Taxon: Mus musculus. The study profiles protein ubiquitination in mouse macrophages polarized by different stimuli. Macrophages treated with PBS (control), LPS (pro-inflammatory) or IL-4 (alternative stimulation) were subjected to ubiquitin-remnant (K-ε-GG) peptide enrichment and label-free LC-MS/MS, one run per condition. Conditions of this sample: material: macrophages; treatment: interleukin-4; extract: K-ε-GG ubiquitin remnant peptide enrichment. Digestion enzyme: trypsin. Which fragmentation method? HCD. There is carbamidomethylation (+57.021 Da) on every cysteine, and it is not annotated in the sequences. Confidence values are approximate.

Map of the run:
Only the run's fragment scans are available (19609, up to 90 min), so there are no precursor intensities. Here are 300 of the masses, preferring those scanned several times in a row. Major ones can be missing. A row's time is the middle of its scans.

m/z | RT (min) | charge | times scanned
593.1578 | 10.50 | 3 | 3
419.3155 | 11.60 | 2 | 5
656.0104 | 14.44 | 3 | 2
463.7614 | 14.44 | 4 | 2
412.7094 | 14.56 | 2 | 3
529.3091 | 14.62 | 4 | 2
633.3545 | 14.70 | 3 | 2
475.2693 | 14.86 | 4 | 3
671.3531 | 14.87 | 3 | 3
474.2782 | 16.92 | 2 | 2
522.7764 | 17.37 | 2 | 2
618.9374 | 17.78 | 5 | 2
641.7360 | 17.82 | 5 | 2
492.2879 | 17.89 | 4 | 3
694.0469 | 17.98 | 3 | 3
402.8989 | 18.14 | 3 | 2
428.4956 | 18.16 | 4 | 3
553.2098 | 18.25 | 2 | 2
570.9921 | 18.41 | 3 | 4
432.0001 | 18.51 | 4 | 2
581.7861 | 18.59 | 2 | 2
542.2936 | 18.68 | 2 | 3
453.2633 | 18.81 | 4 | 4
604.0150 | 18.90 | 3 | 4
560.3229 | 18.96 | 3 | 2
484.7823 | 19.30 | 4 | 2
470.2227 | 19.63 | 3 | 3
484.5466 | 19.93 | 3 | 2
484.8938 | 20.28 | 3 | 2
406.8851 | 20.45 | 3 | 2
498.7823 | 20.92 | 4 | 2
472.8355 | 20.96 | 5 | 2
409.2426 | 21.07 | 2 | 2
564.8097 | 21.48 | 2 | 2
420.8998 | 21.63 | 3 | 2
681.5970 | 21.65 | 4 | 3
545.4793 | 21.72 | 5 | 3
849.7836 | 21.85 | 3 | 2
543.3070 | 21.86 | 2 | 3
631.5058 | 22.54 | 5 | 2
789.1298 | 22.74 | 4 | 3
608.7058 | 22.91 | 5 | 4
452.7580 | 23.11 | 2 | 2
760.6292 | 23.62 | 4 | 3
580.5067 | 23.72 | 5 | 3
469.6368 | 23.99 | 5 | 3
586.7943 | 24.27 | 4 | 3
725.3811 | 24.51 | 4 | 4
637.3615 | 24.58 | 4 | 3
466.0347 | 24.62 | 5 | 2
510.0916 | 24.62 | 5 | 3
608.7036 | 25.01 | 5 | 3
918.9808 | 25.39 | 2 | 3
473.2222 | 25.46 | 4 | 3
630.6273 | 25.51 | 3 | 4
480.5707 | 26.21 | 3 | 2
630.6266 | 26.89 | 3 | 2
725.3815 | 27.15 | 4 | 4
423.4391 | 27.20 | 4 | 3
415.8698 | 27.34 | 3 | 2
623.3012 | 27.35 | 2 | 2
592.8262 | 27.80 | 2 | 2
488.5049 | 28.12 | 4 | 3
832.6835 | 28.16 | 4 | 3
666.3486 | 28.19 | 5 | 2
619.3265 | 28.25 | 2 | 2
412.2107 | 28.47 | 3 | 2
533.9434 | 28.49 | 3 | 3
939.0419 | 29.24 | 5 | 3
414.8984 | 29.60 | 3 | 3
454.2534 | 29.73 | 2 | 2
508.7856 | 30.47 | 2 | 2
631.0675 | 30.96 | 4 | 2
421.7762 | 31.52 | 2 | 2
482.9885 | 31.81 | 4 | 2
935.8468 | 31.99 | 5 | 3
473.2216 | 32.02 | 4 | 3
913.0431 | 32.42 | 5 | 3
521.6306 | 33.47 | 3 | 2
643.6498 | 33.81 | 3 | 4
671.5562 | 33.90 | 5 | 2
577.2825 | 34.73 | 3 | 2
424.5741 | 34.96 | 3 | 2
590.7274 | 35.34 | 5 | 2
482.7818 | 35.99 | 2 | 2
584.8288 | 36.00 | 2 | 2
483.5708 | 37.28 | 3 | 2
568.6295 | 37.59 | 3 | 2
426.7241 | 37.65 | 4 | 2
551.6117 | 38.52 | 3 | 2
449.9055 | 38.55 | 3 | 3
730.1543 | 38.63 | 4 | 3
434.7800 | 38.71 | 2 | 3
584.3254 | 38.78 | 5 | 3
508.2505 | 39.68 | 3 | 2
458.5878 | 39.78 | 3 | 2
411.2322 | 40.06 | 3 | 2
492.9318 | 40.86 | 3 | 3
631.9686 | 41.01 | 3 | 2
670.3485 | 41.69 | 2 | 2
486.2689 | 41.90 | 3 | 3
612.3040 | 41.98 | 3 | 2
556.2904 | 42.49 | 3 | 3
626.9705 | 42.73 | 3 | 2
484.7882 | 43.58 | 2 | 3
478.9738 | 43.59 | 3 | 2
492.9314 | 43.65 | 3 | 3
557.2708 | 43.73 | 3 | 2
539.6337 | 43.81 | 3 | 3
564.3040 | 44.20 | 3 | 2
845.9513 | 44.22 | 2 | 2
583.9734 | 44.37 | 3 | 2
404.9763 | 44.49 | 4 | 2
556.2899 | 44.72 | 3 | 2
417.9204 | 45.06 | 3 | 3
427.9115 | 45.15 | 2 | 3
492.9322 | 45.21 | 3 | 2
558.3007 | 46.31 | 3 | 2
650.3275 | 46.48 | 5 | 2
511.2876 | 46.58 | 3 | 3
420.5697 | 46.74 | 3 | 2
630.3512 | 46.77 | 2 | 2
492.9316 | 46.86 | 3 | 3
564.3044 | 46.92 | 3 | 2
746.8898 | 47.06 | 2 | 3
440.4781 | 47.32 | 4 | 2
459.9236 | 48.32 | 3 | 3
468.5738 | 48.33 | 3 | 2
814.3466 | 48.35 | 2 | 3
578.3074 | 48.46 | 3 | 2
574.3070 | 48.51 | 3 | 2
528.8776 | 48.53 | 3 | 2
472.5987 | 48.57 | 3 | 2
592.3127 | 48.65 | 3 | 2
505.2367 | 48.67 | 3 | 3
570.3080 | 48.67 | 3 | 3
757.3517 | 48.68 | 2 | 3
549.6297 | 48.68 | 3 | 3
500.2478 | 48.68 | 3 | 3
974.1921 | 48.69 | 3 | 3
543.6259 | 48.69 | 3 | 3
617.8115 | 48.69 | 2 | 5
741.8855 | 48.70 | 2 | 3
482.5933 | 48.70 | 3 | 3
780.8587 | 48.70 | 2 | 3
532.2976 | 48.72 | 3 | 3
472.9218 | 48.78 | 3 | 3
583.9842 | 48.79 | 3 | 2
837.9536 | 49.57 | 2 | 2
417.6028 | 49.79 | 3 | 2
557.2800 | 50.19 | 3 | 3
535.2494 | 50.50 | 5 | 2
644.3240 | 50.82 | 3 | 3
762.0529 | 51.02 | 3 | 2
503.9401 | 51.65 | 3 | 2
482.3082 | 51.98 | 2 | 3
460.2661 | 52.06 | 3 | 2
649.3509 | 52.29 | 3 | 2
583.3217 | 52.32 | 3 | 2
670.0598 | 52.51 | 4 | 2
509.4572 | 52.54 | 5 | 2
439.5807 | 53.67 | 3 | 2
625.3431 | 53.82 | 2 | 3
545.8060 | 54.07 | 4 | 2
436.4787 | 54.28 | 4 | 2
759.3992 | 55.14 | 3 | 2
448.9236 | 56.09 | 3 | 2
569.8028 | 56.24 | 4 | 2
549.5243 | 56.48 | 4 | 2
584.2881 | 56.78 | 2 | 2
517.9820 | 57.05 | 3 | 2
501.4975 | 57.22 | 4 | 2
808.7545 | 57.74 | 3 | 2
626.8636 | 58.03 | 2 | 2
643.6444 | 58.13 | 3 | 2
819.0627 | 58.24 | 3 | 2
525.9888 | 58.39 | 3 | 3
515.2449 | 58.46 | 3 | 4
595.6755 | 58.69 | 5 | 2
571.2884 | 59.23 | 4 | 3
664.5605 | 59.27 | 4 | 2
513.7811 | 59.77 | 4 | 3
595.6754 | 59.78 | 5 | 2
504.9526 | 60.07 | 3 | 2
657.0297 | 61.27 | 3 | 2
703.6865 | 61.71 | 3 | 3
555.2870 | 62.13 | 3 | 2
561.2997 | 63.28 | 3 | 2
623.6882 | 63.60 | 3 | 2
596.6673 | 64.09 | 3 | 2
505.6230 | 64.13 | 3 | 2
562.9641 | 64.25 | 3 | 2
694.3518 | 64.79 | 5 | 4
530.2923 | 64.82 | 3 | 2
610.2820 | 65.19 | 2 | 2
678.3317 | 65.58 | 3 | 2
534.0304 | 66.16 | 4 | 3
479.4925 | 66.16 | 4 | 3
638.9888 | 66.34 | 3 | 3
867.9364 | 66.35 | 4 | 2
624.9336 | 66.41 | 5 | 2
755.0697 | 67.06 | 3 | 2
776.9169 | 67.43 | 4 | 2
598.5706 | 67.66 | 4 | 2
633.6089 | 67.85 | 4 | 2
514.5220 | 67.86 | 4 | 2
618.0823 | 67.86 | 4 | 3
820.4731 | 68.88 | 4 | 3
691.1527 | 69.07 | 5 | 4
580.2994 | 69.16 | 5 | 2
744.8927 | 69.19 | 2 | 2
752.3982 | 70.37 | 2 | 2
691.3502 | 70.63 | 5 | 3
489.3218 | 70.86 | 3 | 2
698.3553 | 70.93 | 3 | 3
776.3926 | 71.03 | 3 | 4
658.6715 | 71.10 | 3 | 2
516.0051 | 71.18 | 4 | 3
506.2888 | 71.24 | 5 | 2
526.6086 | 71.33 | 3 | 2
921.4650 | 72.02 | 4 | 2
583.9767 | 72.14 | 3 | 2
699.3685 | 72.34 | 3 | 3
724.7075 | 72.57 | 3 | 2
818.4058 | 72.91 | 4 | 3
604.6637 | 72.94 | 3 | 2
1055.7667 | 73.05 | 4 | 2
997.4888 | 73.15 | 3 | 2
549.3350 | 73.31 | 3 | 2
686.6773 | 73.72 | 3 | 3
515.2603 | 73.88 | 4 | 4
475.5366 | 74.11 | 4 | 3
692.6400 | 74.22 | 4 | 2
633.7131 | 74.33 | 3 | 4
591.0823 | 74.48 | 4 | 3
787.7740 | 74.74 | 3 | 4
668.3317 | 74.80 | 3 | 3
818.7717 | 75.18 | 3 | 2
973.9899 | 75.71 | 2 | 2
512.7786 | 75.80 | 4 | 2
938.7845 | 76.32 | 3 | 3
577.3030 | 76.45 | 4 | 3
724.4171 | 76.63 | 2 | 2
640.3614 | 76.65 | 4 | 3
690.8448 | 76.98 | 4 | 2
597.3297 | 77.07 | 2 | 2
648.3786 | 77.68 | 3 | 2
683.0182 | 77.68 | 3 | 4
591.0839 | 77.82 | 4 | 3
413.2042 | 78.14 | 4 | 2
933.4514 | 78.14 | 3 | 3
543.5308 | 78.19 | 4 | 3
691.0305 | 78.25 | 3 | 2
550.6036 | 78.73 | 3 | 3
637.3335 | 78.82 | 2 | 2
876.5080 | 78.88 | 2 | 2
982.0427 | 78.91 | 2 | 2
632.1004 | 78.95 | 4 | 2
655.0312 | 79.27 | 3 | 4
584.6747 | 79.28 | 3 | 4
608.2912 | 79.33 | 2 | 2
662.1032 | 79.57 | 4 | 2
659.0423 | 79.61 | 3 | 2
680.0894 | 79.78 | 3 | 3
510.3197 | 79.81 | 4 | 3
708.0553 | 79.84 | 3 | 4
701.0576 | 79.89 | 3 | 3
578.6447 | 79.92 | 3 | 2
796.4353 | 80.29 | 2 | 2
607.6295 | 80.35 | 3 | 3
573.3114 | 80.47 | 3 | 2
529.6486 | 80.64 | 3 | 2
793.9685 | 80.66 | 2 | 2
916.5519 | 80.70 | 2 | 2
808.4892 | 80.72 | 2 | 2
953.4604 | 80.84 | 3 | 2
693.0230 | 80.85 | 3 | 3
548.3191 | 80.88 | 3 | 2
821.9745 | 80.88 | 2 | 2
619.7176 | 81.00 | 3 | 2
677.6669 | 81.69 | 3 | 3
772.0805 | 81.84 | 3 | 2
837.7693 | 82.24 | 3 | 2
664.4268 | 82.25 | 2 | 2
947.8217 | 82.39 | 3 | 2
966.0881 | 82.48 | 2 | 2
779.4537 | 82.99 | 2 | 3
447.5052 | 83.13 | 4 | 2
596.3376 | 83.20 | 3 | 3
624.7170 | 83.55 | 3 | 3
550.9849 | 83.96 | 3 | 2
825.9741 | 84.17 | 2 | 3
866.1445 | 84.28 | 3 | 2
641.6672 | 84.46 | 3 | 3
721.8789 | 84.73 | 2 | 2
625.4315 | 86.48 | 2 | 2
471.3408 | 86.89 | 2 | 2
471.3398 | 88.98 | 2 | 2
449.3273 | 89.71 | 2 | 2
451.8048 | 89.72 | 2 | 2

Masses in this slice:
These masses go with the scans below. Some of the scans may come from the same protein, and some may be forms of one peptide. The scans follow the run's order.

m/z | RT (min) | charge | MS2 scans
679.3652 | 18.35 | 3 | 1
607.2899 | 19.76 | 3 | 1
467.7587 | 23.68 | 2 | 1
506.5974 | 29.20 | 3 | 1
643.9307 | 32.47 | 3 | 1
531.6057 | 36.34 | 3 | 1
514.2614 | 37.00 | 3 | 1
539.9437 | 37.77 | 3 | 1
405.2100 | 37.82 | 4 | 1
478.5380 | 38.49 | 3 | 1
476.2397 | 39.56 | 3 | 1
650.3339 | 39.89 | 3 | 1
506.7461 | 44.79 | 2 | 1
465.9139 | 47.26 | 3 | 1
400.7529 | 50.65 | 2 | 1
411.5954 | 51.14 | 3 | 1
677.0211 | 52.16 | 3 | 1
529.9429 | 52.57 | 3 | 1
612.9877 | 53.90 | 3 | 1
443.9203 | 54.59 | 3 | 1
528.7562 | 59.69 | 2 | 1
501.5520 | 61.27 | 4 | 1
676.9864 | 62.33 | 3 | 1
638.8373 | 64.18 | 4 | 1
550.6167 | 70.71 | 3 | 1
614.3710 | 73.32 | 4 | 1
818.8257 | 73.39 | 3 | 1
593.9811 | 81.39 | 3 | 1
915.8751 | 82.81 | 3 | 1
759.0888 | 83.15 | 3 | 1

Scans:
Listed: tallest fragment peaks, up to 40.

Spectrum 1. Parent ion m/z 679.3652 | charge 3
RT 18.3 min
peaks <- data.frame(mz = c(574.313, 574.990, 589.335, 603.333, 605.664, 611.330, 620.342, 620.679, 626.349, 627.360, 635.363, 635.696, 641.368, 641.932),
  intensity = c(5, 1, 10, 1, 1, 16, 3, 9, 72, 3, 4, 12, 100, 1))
Assigned peaks: no ion series assigned
Likeliest peptide: no confident match

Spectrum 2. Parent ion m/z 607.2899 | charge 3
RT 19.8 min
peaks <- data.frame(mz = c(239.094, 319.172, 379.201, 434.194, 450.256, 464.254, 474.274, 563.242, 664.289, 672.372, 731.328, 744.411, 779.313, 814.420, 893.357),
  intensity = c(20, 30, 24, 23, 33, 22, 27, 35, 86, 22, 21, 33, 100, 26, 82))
Assigned peaks: 319.17 is y3, 434.19 is y4, 464.25 is b7++, 563.24 is y5, 664.29 is y6, 779.31 is y7, 814.42 is b6, 893.36 is y8
Likeliest peptide: RATQK(+114.04)DLNDTEDSGR, probability 99%

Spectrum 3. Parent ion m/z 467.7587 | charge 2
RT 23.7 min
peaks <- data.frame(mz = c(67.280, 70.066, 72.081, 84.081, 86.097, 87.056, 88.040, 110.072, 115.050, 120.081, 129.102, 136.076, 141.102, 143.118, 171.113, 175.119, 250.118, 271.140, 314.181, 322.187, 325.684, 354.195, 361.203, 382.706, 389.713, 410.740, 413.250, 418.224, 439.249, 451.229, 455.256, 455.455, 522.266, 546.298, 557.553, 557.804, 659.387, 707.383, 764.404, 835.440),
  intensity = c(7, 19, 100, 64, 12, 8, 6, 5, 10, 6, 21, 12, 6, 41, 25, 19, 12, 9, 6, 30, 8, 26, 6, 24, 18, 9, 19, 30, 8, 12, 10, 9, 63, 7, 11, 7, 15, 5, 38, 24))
Assigned peaks: 72.08 is imm(V), 120.08 is imm(F), 143.12 is a2, 171.11 is b2, 175.12 is y1, 314.18 is internal-AK(+114.04), 322.19 is y2, 382.71 is y5++, 413.25 is b3, 418.22 is y6++, 451.23 is y3, 522.27 is y4, 764.40 is y5, 835.44 is y6
Likeliest peptide: VAK(+114.04)AEFR, probability 99%

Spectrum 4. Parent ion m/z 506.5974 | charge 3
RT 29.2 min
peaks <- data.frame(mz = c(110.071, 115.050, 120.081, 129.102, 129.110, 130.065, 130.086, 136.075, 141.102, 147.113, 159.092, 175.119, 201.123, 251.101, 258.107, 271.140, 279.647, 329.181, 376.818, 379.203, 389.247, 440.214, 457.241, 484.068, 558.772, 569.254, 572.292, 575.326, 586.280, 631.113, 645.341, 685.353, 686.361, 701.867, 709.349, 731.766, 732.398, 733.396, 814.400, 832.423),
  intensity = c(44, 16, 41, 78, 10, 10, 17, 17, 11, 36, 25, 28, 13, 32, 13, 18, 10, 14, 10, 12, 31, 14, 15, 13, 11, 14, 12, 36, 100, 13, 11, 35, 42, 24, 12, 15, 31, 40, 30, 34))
Assigned peaks: 129.10 is y1-H2O, 130.09 is y1-NH3, 147.11 is y1, 159.09 is imm(W), 258.11 is internal-EQ, 329.18 is b3, 389.25 is y2, 440.21 is b4-NH3, 457.24 is b4, 569.25 is b5-NH3, 575.33 is y3, 586.28 is b5, 685.35 is b6, 686.36 is y4-NH3, 814.40 is b7, 832.42 is y5
Likeliest peptide: KAEQEVEQWK(+114.04)K at M+1, probability 99%

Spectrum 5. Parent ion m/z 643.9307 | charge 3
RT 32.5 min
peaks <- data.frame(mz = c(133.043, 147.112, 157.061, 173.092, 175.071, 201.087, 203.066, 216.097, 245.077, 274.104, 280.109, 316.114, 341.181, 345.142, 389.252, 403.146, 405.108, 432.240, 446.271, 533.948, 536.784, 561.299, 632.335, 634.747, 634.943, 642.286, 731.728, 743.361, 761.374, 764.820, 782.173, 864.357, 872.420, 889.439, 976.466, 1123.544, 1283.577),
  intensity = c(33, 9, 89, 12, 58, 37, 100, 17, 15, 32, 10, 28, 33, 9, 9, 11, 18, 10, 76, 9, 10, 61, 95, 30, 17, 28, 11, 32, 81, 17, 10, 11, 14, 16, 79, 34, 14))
Assigned peaks: 133.04 is imm(C(cam)), 147.11 is y1, 173.09 is internal-AE-CO, 175.07 is a2, 201.09 is internal-AE, 203.07 is b2, 216.10 is internal-SQ, 245.08 is internal-ED, 274.10 is b3, 316.11 is internal-DAE, 345.14 is internal-SQE, 389.25 is y2, 403.15 is b4, 405.11 is internal-DEC, 446.27 is y3, 561.30 is y4, 632.34 is y5, 642.29 is y10++, 743.36 is y6-H2O, 761.37 is y6, 864.36 is y14++, 872.42 is y7-NH3, 889.44 is y7, 976.47 is y8, 1123.54 is y9, 1283.58 is y10
Likeliest peptide: SDAEDECFSQEADGK(+114.04)K, probability 99%

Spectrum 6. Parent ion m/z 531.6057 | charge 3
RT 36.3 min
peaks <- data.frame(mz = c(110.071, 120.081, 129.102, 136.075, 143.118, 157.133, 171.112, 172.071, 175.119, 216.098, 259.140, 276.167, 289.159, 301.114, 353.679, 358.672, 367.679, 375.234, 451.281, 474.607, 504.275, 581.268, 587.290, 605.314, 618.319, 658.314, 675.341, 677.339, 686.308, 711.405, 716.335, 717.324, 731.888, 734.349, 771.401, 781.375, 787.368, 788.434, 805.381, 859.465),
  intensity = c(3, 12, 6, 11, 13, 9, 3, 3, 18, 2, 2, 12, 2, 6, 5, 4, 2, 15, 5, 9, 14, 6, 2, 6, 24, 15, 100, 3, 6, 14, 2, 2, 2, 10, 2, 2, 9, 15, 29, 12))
Assigned peaks: 120.08 is imm(F), 143.12 is internal-IG-CO, 171.11 is internal-IG, 172.07 is internal-GN, 175.12 is y1, 216.10 is internal-NT, 259.14 is y2-NH3, 276.17 is y2, 301.11 is internal-GNE, 358.67 is b5-H2O++, 367.68 is b5++, 375.23 is y3, 504.28 is y4, 587.29 is b4-H2O, 605.31 is b4, 618.32 is y5, 658.31 is y6-NH3, 675.34 is y6, 716.34 is b5-H2O, 717.32 is b5-NH3, 734.35 is b5, 771.40 is y7-NH3, 787.37 is b6-H2O, 788.43 is y7, 805.38 is b6, 859.47 is y8
Likeliest peptide: FK(+114.04)NTEAIGNEVTR, probability 99%

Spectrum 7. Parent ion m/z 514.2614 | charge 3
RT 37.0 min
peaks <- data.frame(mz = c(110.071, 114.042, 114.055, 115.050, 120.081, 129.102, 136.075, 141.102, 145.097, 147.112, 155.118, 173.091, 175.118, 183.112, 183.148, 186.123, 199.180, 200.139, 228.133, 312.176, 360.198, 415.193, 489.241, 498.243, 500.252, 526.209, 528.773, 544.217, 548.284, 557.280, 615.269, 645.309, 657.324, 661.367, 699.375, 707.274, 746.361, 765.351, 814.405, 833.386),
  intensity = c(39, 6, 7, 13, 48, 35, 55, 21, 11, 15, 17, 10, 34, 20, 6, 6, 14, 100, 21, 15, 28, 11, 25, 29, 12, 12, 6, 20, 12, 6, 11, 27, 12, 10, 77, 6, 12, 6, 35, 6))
Assigned peaks: 175.12 is y1, 200.14 is a2, 228.13 is b2, 360.20 is y3, 415.19 is internal-GK(+114.04)D, 489.24 is y4, 528.77 is y8++, 548.28 is y9-H2O++, 557.28 is y9++, 657.32 is y11++, 699.38 is y6, 814.41 is y7
Likeliest peptide: NIAEGK(+114.04)DPLEGQR, probability 99%

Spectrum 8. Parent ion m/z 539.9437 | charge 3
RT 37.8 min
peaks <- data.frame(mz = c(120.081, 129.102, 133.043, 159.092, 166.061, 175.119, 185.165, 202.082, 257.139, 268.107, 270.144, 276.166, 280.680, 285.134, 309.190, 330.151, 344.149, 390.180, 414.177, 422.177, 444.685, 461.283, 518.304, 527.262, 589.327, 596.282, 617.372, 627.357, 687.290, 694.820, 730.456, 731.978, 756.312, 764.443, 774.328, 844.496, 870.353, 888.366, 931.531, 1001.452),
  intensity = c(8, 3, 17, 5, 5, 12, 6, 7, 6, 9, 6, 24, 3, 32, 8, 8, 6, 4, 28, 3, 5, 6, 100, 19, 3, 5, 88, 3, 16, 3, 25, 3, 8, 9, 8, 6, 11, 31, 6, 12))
Assigned peaks: 120.08 is imm(F), 133.04 is imm(C(cam)), 175.12 is y1, 202.08 is internal-SN, 257.14 is a2, 276.17 is y2, 285.13 is b2, 309.19 is y4++, 344.15 is b5++, 414.18 is b3, 444.69 is b7++, 518.30 is y3, 527.26 is b4, 617.37 is y4, 687.29 is b5, 730.46 is y5, 756.31 is b6-H2O, 774.33 is b6, 844.50 is y6, 870.35 is b7-H2O, 888.37 is b7, 931.53 is y7, 1001.45 is b8
Likeliest peptide: FHEICSNLVK(+114.04)TR, probability 99%

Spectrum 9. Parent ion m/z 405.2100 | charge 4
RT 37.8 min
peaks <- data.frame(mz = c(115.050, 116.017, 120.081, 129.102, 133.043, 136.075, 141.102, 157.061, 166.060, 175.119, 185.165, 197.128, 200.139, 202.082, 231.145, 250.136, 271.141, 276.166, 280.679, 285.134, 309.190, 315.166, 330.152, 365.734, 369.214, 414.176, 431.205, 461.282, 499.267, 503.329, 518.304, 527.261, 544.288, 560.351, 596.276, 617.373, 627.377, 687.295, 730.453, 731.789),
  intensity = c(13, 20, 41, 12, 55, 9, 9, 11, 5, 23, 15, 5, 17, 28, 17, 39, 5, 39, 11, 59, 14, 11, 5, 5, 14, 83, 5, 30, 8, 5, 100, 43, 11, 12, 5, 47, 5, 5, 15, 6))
The same neutral mass as scan 8, in a different charge state and at about the same time. The peaks in common include scan 8's b4, b5, y1, y2, y3, y4, y4++ and y5.
Assigned peaks: 120.08 is imm(F), 133.04 is imm(C(cam)), 175.12 is y1, 202.08 is internal-SN, 276.17 is y2, 285.13 is b2, 309.19 is y4++, 315.17 is internal-SNL, 365.73 is y5++, 414.18 is b3, 499.27 is a4, 518.30 is y3, 527.26 is b4, 617.37 is y4, 687.30 is b5, 730.45 is y5
Likeliest peptide: FHEICSNLVK(+114.04)TR, probability 99%

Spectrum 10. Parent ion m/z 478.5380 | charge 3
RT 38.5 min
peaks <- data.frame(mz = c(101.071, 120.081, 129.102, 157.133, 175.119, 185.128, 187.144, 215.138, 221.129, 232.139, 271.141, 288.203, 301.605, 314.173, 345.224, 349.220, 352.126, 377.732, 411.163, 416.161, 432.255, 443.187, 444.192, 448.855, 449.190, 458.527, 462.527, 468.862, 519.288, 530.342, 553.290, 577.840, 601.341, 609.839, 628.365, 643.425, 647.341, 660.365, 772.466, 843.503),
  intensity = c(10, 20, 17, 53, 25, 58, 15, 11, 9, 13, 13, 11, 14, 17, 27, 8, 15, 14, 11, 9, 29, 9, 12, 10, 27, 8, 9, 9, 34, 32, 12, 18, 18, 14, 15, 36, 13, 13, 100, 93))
Assigned peaks: no ion series assigned
Likeliest peptide: no peptide assigned

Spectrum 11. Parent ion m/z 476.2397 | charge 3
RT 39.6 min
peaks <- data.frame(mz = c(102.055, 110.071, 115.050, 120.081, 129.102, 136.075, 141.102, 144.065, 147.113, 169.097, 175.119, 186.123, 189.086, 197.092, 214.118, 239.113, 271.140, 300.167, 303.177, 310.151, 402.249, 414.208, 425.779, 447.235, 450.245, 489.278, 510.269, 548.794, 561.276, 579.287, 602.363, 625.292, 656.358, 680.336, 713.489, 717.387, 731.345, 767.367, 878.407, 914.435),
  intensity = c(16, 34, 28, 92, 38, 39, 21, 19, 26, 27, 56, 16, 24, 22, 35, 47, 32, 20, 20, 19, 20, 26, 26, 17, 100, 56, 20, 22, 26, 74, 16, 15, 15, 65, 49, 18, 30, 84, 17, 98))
Assigned peaks: 102.06 is imm(E), 120.08 is imm(F), 175.12 is y1, 186.12 is a2, 189.09 is internal-ST, 197.09 is b2-NH3, 214.12 is b2, 271.14 is b3, 300.17 is internal-GK(+114.04), 303.18 is y2, 414.21 is internal-NGK(+114.04), 447.24 is internal-GK(+114.04)F, 450.25 is y3, 561.28 is y4-H2O, 579.29 is y4, 680.34 is y5, 767.37 is y6, 914.44 is y7
Likeliest peptide: VNGK(+114.04)FSTEFQR, probability 99%

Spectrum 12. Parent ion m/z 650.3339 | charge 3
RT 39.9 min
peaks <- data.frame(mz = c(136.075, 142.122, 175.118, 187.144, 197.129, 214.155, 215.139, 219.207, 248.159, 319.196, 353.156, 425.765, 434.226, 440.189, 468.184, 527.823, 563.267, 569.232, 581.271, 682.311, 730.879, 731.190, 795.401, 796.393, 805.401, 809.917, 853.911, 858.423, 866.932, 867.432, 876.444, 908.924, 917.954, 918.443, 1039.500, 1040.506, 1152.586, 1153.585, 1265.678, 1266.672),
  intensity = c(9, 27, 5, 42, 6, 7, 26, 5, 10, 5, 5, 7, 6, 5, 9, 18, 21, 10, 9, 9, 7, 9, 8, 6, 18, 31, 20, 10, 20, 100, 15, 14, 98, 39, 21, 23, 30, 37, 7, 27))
Assigned peaks: 136.08 is imm(Y), 187.14 is a2, 197.13 is b2-H2O, 215.14 is b2, 248.16 is y2, 319.20 is y3, 353.16 is internal-SAGH, 434.23 is y4, 563.27 is y5, 682.31 is b7, 795.40 is b8, 805.40 is y6, 858.42 is y7-H2O, 866.93 is y15++, 867.43 is y15++ M+1, 876.44 is y7, 908.92 is y16-NH3++, 1039.50 is y8, 1040.51 is y8 M+1, 1152.59 is y9, 1153.59 is y9 M+1, 1265.68 is y10, 1266.67 is y10 M+1
Likeliest peptide: ITDSAGHILYAK(+114.04)EDATK at M+2, probability 99%

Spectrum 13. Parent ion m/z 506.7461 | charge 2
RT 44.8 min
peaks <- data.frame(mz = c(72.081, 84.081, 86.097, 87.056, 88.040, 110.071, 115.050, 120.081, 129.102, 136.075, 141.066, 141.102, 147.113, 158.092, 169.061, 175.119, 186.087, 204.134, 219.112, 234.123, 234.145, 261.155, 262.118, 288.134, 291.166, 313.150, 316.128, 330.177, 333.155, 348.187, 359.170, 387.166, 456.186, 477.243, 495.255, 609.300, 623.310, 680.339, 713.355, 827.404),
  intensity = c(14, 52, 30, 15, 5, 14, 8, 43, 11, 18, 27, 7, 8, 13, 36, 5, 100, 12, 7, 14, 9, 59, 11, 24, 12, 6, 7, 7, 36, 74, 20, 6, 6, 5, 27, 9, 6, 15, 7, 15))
Assigned peaks: 72.08 is imm(V), 84.08 is imm(K-NH3), 87.06 is imm(N), 88.04 is imm(D), 110.07 is imm(H), 129.10 is y1-H2O, 147.11 is y1, 158.09 is a2, 169.06 is b2-NH3, 186.09 is b2, 204.13 is y2, 261.16 is y3, 713.36 is y7, 827.40 is y8
Likeliest peptide: GQNHVDTGGK, probability 45%

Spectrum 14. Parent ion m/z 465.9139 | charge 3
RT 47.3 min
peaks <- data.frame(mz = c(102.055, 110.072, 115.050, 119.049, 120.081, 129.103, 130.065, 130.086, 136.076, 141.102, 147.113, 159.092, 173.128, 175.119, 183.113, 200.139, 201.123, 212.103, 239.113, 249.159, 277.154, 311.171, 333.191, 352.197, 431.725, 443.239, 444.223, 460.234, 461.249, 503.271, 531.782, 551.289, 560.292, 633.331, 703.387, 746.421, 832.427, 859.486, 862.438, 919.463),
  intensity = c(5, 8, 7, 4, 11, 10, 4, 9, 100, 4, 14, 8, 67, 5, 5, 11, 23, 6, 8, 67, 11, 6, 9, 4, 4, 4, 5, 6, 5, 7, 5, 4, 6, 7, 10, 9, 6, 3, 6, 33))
Assigned peaks: 102.06 is imm(E), 129.10 is y1-H2O, 130.09 is y1-NH3, 136.08 is imm(Y), 147.11 is y1, 159.09 is imm(W), 173.13 is internal-IS-CO, 183.11 is internal-IS-H2O, 201.12 is internal-IS, 249.16 is a2, 277.15 is b2, 333.19 is y2, 352.20 is y4++, 443.24 is y3-H2O, 444.22 is y3-NH3, 460.23 is y6++, 461.25 is y3, 551.29 is y8-H2O++, 560.29 is y8++, 703.39 is y4, 832.43 is y5, 919.46 is y6
Likeliest peptide: YISLSEK(+114.04)QWK, probability 99%

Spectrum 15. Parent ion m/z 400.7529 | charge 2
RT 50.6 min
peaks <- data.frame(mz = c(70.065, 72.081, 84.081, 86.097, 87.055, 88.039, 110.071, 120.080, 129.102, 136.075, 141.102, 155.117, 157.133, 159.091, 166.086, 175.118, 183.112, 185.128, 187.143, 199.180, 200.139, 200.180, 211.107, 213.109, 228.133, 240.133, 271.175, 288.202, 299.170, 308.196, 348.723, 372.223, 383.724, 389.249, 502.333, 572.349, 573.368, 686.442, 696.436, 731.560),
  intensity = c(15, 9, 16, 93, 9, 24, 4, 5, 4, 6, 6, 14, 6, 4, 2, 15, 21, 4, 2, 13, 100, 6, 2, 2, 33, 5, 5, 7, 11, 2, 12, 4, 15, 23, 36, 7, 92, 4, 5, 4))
Assigned peaks: 86.10 is imm(L/I), 87.06 is a1, 157.13 is internal-LA-CO, 175.12 is y1, 185.13 is internal-LA, 200.14 is a2, 211.11 is b2-NH3, 228.13 is b2, 271.18 is a3, 288.20 is y2, 299.17 is b3, 372.22 is y3-NH3, 389.25 is y3, 502.33 is y4, 573.37 is y5
Likeliest peptide: NLAITLR, probability 95%

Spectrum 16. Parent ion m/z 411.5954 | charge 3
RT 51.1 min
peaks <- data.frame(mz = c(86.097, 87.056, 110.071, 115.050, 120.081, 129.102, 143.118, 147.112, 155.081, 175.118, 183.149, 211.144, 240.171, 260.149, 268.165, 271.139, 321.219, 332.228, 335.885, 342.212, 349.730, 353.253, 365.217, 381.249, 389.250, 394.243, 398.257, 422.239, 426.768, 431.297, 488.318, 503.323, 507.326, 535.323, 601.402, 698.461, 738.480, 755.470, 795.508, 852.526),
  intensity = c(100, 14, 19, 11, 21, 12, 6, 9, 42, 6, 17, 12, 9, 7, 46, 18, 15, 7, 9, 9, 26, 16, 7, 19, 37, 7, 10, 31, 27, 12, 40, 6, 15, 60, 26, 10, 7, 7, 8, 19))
Assigned peaks: 86.10 is imm(L/I), 129.10 is y1-H2O, 147.11 is y1, 155.08 is internal-PG, 183.15 is a2, 211.14 is b2, 240.17 is a3, 268.17 is b3, 342.21 is internal-VK(+114.04), 349.73 is y5++, 353.25 is a4, 365.22 is internal-PGLP, 381.25 is b4, 389.25 is y2, 422.24 is internal-PGLPG, 426.77 is y7++, 488.32 is y3, 507.33 is a6, 535.32 is b6, 601.40 is y4, 698.46 is y5, 755.47 is y6, 852.53 is y7
Likeliest peptide: LPGLPGPLVK(+114.04)K, probability 98%

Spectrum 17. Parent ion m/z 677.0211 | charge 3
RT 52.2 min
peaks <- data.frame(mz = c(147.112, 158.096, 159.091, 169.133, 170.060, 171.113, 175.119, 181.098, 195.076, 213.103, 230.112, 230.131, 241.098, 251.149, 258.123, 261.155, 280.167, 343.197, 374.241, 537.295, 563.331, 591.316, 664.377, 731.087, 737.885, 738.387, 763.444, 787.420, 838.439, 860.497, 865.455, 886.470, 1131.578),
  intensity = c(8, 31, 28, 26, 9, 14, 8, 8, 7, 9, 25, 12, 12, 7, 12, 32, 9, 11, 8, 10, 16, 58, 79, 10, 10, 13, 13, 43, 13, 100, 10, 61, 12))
Assigned peaks: 147.11 is y1, 159.09 is imm(W), 230.13 is a2, 258.12 is b2, 261.16 is y2, 374.24 is y3, 591.32 is y14+++, 737.89 is y11++, 738.39 is y11++ M+1, 787.42 is y12++, 886.47 is y14++, 1131.58 is y9
Likeliest peptide: WAPTVTK(+114.04)SHLQEYLNK, probability 99%

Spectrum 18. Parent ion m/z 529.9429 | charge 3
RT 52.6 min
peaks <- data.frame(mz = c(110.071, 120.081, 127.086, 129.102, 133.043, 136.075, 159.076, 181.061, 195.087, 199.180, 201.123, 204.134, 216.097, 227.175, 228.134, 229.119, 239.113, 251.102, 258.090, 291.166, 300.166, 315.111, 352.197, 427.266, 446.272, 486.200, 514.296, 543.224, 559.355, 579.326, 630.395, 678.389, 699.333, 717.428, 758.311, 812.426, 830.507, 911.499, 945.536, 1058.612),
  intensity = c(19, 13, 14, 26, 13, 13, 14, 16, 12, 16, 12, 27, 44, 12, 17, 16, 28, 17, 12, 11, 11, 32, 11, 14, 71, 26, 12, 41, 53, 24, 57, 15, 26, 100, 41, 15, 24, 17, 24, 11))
Assigned peaks: 129.10 is y1-H2O, 133.04 is imm(C(cam)), 159.08 is internal-SA, 201.12 is internal-IS, 204.13 is y2, 216.10 is b2, 229.12 is internal-LD, 258.09 is internal-PC, 300.17 is internal-K(+114.04)G, 315.11 is internal-GPC, 427.27 is internal-ALK(+114.04), 446.27 is y3, 486.20 is internal-PCLD, 514.30 is internal-SALK(+114.04), 559.36 is y4, 630.40 is y5, 717.43 is y6, 758.31 is b7, 830.51 is y7, 945.54 is y8, 1058.61 is y9
Likeliest peptide: SQGPCLDISALK(+114.04)GK, probability 99%

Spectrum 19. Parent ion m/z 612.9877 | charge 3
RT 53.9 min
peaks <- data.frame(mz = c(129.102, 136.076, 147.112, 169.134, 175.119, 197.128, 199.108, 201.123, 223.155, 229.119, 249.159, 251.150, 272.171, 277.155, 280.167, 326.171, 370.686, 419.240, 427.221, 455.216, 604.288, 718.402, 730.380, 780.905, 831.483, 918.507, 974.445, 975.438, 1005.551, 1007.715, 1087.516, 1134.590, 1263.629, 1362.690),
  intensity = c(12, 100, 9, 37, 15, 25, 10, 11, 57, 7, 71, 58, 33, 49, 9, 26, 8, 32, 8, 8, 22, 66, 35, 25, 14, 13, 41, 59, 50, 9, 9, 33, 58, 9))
Assigned peaks: 136.08 is imm(Y), 169.13 is internal-PV-CO, 175.12 is y1, 197.13 is internal-PV, 199.11 is internal-TP, 201.12 is internal-SI, 229.12 is internal-VE, 249.16 is a2, 272.17 is y2, 277.16 is b2, 326.17 is internal-PVE, 419.24 is y3, 427.22 is internal-TPVE, 455.22 is internal-PVEE, 718.40 is y5, 730.38 is y12++, 780.91 is y13++, 831.48 is y6, 918.51 is y7, 1005.55 is y8, 1134.59 is y9, 1263.63 is y10, 1362.69 is y11
Likeliest peptide: IYTPVEESSIGK(+114.04)FPR, probability 99%

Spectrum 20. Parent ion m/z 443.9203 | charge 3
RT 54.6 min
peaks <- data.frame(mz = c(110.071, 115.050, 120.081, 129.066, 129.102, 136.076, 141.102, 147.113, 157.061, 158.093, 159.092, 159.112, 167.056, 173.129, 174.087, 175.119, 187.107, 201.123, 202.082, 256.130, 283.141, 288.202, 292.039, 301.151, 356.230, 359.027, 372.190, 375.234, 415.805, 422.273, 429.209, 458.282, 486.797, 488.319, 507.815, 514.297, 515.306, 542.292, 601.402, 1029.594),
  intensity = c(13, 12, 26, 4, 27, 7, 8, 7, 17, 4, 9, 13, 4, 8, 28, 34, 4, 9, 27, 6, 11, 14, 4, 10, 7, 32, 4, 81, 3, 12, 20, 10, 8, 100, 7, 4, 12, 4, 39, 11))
Assigned peaks: 158.09 is y1-NH3, 159.11 is internal-SV-CO, 173.13 is internal-LS-CO, 174.09 is a2, 175.12 is y1, 187.11 is internal-SV, 201.12 is internal-LS, 202.08 is b2, 283.14 is b3-H2O, 288.20 is y2, 301.15 is b3, 356.23 is internal-K(+114.04)I, 372.19 is internal-EK(+114.04), 375.23 is y3, 422.27 is y6++, 429.21 is internal-GEK(+114.04), 486.80 is y7++, 488.32 is y4, 515.31 is y8++, 542.29 is internal-GEK(+114.04)I, 601.40 is y5, 1029.59 is y8
Likeliest peptide: NSVGEK(+114.04)ILSLR, probability 99%

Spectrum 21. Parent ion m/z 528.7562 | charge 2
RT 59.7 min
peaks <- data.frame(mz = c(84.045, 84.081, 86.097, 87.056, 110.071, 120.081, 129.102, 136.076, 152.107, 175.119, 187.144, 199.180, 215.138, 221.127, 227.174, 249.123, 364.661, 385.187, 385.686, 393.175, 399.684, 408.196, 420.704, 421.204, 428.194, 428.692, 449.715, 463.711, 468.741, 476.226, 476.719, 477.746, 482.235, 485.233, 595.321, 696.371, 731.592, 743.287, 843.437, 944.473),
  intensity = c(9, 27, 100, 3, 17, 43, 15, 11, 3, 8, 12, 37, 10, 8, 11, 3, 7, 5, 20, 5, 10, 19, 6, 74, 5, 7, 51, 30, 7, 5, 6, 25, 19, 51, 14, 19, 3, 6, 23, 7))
Assigned peaks: no ion series assigned
Likeliest peptide: unknown

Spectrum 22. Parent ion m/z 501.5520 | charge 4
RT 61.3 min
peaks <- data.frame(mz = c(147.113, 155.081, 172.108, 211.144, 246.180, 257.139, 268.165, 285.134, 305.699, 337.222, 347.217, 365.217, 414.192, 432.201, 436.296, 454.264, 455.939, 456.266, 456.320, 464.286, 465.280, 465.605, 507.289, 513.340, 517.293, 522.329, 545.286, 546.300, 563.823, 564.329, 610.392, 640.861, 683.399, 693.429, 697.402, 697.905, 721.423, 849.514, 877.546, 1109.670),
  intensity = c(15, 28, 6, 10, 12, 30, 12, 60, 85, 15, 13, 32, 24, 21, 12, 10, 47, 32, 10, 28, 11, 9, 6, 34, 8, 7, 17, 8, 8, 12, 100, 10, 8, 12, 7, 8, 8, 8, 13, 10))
Assigned peaks: 147.11 is y1, 155.08 is internal-PG, 211.14 is internal-LP, 246.18 is y2, 257.14 is a2, 268.17 is internal-LPG, 285.13 is b2, 305.70 is y6++, 365.22 is internal-PGLP, 414.19 is b3-H2O, 432.20 is b3, 454.26 is internal-IKPD, 456.32 is y4, 464.29 is internal-PGPLV, 513.34 is y5, 517.29 is a4, 545.29 is b4, 563.82 is b9++, 610.39 is y6, 640.86 is b11++, 697.40 is b12++, 697.91 is b12++ M+1, 877.55 is y9
Likeliest peptide: HFFIKPDKLPGLPGPLVK, probability 99%

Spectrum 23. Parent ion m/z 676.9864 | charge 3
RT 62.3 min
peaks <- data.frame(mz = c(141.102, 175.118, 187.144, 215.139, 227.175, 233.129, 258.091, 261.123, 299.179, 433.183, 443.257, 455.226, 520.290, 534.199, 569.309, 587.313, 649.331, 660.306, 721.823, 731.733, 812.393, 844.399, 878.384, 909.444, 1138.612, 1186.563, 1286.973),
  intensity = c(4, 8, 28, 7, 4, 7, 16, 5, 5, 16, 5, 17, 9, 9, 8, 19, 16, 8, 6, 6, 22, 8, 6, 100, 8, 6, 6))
Assigned peaks: 175.12 is y1, 233.13 is internal-PY-CO, 258.09 is internal-PC, 261.12 is internal-PY, 443.26 is internal-K(+114.04)SL, 455.23 is y7++, 520.29 is y4, 534.20 is internal-PCFE, 569.31 is b5-H2O, 587.31 is b5, 649.33 is y5, 721.82 is y11++, 812.39 is y6, 844.40 is b7, 909.44 is y7
Likeliest peptide: SGK(+114.04)SLPCFEPYEFTPR, probability 90%

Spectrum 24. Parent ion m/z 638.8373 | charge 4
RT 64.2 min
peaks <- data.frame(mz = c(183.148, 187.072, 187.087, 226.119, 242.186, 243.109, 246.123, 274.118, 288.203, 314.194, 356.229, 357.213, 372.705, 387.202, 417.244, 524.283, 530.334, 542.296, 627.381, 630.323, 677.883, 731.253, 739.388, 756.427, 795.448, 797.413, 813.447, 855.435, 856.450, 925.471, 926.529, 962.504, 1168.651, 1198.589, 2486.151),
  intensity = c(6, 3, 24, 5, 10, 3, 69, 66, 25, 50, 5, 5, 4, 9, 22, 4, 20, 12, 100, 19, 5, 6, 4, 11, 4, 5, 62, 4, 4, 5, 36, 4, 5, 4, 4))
Assigned peaks: 187.07 is internal-GE, 226.12 is internal-PQ, 242.19 is internal-IK, 243.11 is internal-NQ, 246.12 is a2, 274.12 is b2, 288.20 is y2, 314.19 is y5++, 356.23 is internal-K(+114.04)L, 357.21 is internal-IKD, 387.20 is b3, 417.24 is y3, 530.33 is y4, 542.30 is internal-K(+114.04)LGE, 627.38 is y5, 630.32 is b5, 677.88 is y10++, 756.43 is y6, 813.45 is y7, 855.44 is b7, 926.53 is y8, 1198.59 is b10
Likeliest peptide: SWIKDPQTNQWK(+114.04)LGEPLELR, probability 99%

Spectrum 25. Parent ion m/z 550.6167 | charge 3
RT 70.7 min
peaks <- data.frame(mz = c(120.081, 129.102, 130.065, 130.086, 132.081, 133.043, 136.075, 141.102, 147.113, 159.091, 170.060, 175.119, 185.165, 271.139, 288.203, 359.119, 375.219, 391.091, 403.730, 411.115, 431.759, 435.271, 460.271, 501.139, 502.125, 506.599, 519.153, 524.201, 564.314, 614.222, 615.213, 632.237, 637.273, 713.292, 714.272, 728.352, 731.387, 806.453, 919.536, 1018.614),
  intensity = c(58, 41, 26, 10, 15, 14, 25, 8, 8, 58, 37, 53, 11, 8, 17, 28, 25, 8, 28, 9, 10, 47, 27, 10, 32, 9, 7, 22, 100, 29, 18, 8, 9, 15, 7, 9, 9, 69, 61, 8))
Assigned peaks: 120.08 is imm(F), 133.04 is imm(C(cam)), 175.12 is y1, 288.20 is y2, 359.12 is b3, 391.09 is internal-DDC, 403.73 is y5++, 435.27 is y3, 460.27 is y6++, 501.14 is b4-H2O, 502.13 is b4-NH3, 519.15 is b4, 564.31 is y4, 614.22 is b5-H2O, 615.21 is b5-NH3, 632.24 is b5, 713.29 is b6-H2O, 714.27 is b6-NH3, 806.45 is y5, 919.54 is y6, 1018.61 is y7
Likeliest peptide: QDDCLVLK(+114.04)EFLR, probability 99%

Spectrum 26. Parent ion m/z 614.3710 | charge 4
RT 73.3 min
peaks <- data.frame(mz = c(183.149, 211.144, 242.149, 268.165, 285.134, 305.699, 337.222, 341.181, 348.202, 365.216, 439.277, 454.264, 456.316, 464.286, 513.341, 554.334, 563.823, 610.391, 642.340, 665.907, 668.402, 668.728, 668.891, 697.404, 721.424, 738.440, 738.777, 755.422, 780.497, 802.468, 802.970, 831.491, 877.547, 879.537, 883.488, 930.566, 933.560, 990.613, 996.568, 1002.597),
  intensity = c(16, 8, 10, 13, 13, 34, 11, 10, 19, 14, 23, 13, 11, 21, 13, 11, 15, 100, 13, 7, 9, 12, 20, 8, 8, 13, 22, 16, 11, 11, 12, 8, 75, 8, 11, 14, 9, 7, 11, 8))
Against scan 22, this peptide measures about 451.28 Da heavier. Shared peaks include scan 22's y4, y5, y6, y6++ and y9. Shifted by that mass: that scan's b3 to 883.49 (b8 here), b4 to 996.57 (b9 here).
Assigned peaks: 183.15 is internal-LP-CO, 211.14 is internal-LP, 242.15 is b3, 268.17 is internal-GLP, 285.13 is internal-HF, 305.70 is y6++, 341.18 is internal-KPD, 348.20 is internal-PLH, 365.22 is internal-PGLP, 439.28 is y9++, 454.26 is internal-IKPD, 456.32 is y4, 464.29 is internal-PGPLV, 513.34 is y5, 610.39 is y6, 642.34 is internal-PLHFF, 665.91 is y13++, 668.40 is y18+++, 738.44 is y20+++, 738.78 is y20+++ M+1, 755.42 is internal-PLHFFI, 780.50 is y8, 877.55 is y9, 883.49 is b8, 933.56 is y17++, 996.57 is b9
Likeliest peptide: AGLPLHFFIKPDKLPGLPGPLVK, probability 99%

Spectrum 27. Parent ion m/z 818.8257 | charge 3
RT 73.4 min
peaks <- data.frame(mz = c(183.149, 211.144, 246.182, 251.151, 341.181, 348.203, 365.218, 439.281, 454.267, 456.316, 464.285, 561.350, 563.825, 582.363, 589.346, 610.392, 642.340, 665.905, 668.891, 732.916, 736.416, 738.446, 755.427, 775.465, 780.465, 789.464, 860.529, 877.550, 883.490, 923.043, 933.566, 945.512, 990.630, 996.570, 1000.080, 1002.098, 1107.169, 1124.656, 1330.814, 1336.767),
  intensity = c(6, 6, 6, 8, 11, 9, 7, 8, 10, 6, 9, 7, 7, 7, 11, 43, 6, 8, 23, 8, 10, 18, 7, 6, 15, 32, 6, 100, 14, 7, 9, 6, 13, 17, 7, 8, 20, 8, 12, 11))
The same neutral mass as scan 26, at another charge and at about the same time. Recurring here: that scan's b9, y4, y6, y9, y9++, y13++, y17++ and y20+++.
Assigned peaks: 183.15 is internal-LP-CO, 211.14 is internal-LP, 246.18 is y2, 251.15 is internal-LH, 341.18 is internal-KPD, 348.20 is internal-PLH, 365.22 is internal-PGLP, 439.28 is y9++, 454.27 is internal-IKPD, 456.32 is y4, 464.29 is internal-PGPLV, 561.35 is a6, 589.35 is b6, 610.39 is y6, 642.34 is internal-PLHFF, 665.91 is y13++, 732.92 is b13++, 736.42 is b7, 738.45 is y20+++, 755.43 is internal-PLHFFI, 780.47 is b14-H2O++, 789.46 is b14++, 860.53 is y9-NH3, 877.55 is y9, 883.49 is b8, 923.04 is b17++, 933.57 is y17++, 990.63 is y10, 996.57 is b9, 1000.08 is b19++, 1002.10 is y18++, 1107.17 is y20++, 1124.66 is b10, 1330.81 is y13, 1336.77 is b12
Likeliest peptide: AGLPLHFFIKPDKLPGLPGPLVK, probability 99%

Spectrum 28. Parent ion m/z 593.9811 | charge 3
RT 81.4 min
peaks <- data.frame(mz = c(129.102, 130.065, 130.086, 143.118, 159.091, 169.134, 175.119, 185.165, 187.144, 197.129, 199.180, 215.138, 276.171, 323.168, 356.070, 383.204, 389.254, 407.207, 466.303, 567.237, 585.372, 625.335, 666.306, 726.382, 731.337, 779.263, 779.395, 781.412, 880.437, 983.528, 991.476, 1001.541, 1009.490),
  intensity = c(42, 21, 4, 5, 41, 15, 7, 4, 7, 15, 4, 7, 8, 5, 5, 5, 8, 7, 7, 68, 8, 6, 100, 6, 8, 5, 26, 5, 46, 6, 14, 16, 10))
Assigned peaks: 159.09 is imm(W), 169.13 is internal-PV-CO, 175.12 is y1, 187.14 is internal-TI-CO, 197.13 is internal-PV, 215.14 is internal-TI, 276.17 is b2, 389.25 is b3, 407.21 is y3, 567.24 is y4, 585.37 is b5, 666.31 is y5, 726.38 is internal-PVWETI, 779.40 is y6, 880.44 is y7, 983.53 is b8-H2O, 991.48 is y8-H2O, 1001.54 is b8
Likeliest peptide: FKLPVWETIVCTMR, probability 99%

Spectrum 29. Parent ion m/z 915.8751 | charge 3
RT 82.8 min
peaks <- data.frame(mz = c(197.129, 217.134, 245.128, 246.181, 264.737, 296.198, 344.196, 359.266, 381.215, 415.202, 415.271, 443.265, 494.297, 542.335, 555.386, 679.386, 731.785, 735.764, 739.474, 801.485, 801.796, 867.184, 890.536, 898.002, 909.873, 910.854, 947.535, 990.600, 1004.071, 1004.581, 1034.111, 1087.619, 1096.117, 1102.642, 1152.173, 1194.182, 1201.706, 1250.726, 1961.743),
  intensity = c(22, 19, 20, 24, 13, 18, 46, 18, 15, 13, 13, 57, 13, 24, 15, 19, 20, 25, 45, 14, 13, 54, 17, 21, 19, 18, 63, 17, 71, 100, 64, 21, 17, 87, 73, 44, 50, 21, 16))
Assigned peaks: 197.13 is internal-PV, 217.13 is a2, 245.13 is b2, 246.18 is y2, 296.20 is internal-PVV, 344.20 is b3, 359.27 is y3, 381.22 is internal-PSPV, 415.27 is a4, 443.27 is b4, 494.30 is internal-PSPVL, 542.34 is b5, 555.39 is y5, 679.39 is b6, 739.47 is y7, 890.54 is y16++, 898.00 is b16++, 909.87 is precursor-H2O+++, 947.54 is b17++, 990.60 is y18++, 1004.07 is b18++, 1004.58 is b18++ M+1, 1034.11 is y19++, 1087.62 is b20-NH3++, 1096.12 is b20++, 1102.64 is y20++, 1152.17 is y21++, 1194.18 is b22++, 1201.71 is y22++, 1250.73 is b23++
Likeliest peptide: FPVVVHSVTPSLRDFLVIPSPVLVK, probability 98%

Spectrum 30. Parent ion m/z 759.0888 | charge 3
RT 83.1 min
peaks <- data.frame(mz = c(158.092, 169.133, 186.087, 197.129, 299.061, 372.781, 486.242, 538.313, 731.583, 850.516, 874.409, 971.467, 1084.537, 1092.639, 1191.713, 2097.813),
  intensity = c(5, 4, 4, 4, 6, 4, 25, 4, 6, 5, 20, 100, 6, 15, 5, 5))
Assigned peaks: 158.09 is a2, 169.13 is internal-PV-CO, 186.09 is b2, 197.13 is internal-PV, 486.24 is y9++, 538.31 is b9-NH3++, 850.52 is b7, 874.41 is y8, 971.47 is y9, 1084.54 is y10, 1092.64 is b9, 1191.71 is b10
Likeliest peptide: NALK(+114.04)LPVLEVLPGGGWDNLR, probability 90%

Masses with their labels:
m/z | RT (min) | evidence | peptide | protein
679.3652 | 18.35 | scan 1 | unknown | -
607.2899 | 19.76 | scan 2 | RATQK(+114.04)DLNDTEDSGR | Polr1a
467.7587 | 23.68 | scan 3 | VAK(+114.04)AEFR | Mpeg1
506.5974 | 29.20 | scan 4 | KAEQEVEQWK(+114.04)K at M+1 | Fmnl1
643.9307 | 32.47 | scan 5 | SDAEDECFSQEADGK(+114.04)K | Pi4ka
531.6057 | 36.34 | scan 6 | FK(+114.04)NTEAIGNEVTR | Pi4ka
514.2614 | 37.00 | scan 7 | NIAEGK(+114.04)DPLEGQR | Aip
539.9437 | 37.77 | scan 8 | FHEICSNLVK(+114.04)TR | Arl6ip1
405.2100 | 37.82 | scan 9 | FHEICSNLVK(+114.04)TR | Arl6ip1
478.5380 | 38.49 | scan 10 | unknown | -
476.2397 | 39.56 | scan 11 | VNGK(+114.04)FSTEFQR | Mpeg1
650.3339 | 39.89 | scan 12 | ITDSAGHILYAK(+114.04)EDATK at M+2 | Tmed10
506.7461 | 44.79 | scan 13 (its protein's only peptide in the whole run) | GQNHVDTGGK (only a guess) | Alyreffm5, if the peptide is right (rests on one peptide)
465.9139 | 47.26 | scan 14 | YISLSEK(+114.04)QWK | Pi4ka
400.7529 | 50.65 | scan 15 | NLAITLR | Fmnl1 (or a close relative)
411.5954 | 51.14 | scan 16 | LPGLPGPLVK(+114.04)K | Mpeg1
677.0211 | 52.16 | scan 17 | WAPTVTK(+114.04)SHLQEYLNK | Pi4ka
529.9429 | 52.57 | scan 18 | SQGPCLDISALK(+114.04)GK | Fmnl1
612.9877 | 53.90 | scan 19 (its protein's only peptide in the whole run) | IYTPVEESSIGK(+114.04)FPR | Anapc10 (rests on one peptide)
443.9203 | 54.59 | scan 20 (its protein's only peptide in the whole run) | NSVGEK(+114.04)ILSLR | Tarbp2 (rests on one peptide)
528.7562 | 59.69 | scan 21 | unknown | -
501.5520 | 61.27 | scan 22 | HFFIKPDKLPGLPGPLVK | Mpeg1
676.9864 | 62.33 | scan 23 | SGK(+114.04)SLPCFEPYEFTPR | Polr1a
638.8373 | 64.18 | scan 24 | SWIKDPQTNQWK(+114.04)LGEPLELR | Mpeg1
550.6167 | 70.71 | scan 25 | QDDCLVLK(+114.04)EFLR | Fmnl1
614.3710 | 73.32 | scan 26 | AGLPLHFFIKPDKLPGLPGPLVK | Mpeg1
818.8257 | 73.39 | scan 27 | AGLPLHFFIKPDKLPGLPGPLVK | Mpeg1
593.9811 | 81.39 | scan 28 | FKLPVWETIVCTMR | Aip
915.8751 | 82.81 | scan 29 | FPVVVHSVTPSLRDFLVIPSPVLVK | Pi4ka
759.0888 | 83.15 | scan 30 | NALK(+114.04)LPVLEVLPGGGWDNLR | Mpeg1

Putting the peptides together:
- Scans 2 and 23: 2 peptides of DNA-directed RNA polymerase I subunit RPA1 (Polr1a, O35134). These scans cover residues 938-953 and 1378-1392 of its 1717 residues.
- Scans 3, 11, 16, 22, 24, 26, 27 and 30: 7 peptides of Macrophage-expressed gene 1 protein (Mpeg1, A1L314). These scans cover residues 36-55, 125-135, 306-329, 452-458 and 617-636 of its 713 residues.
- Scans 4, 15, 18 and 25: 4 peptides of Formin-like protein 1 (Fmnl1, Q9JL26). These scans cover residues 680-693, 712-718, 931-942 and 994-1004 of its 1094 residues. 1 of the peptides could also come from a close relative.
- Scans 5, 6, 14, 17 and 29: 5 peptides of Phosphatidylinositol 4-kinase alpha (Pi4ka, E9Q3L2). These scans cover residues 499-523, 1074-1089, 1535-1544, 1565-1577 and 1829-1844 of its 2105 residues.
- Scans 7 and 28: 2 peptides of AH receptor-interacting protein (Aip, O08915). These scans cover residues 68-81 and 107-119 of its 330 residues.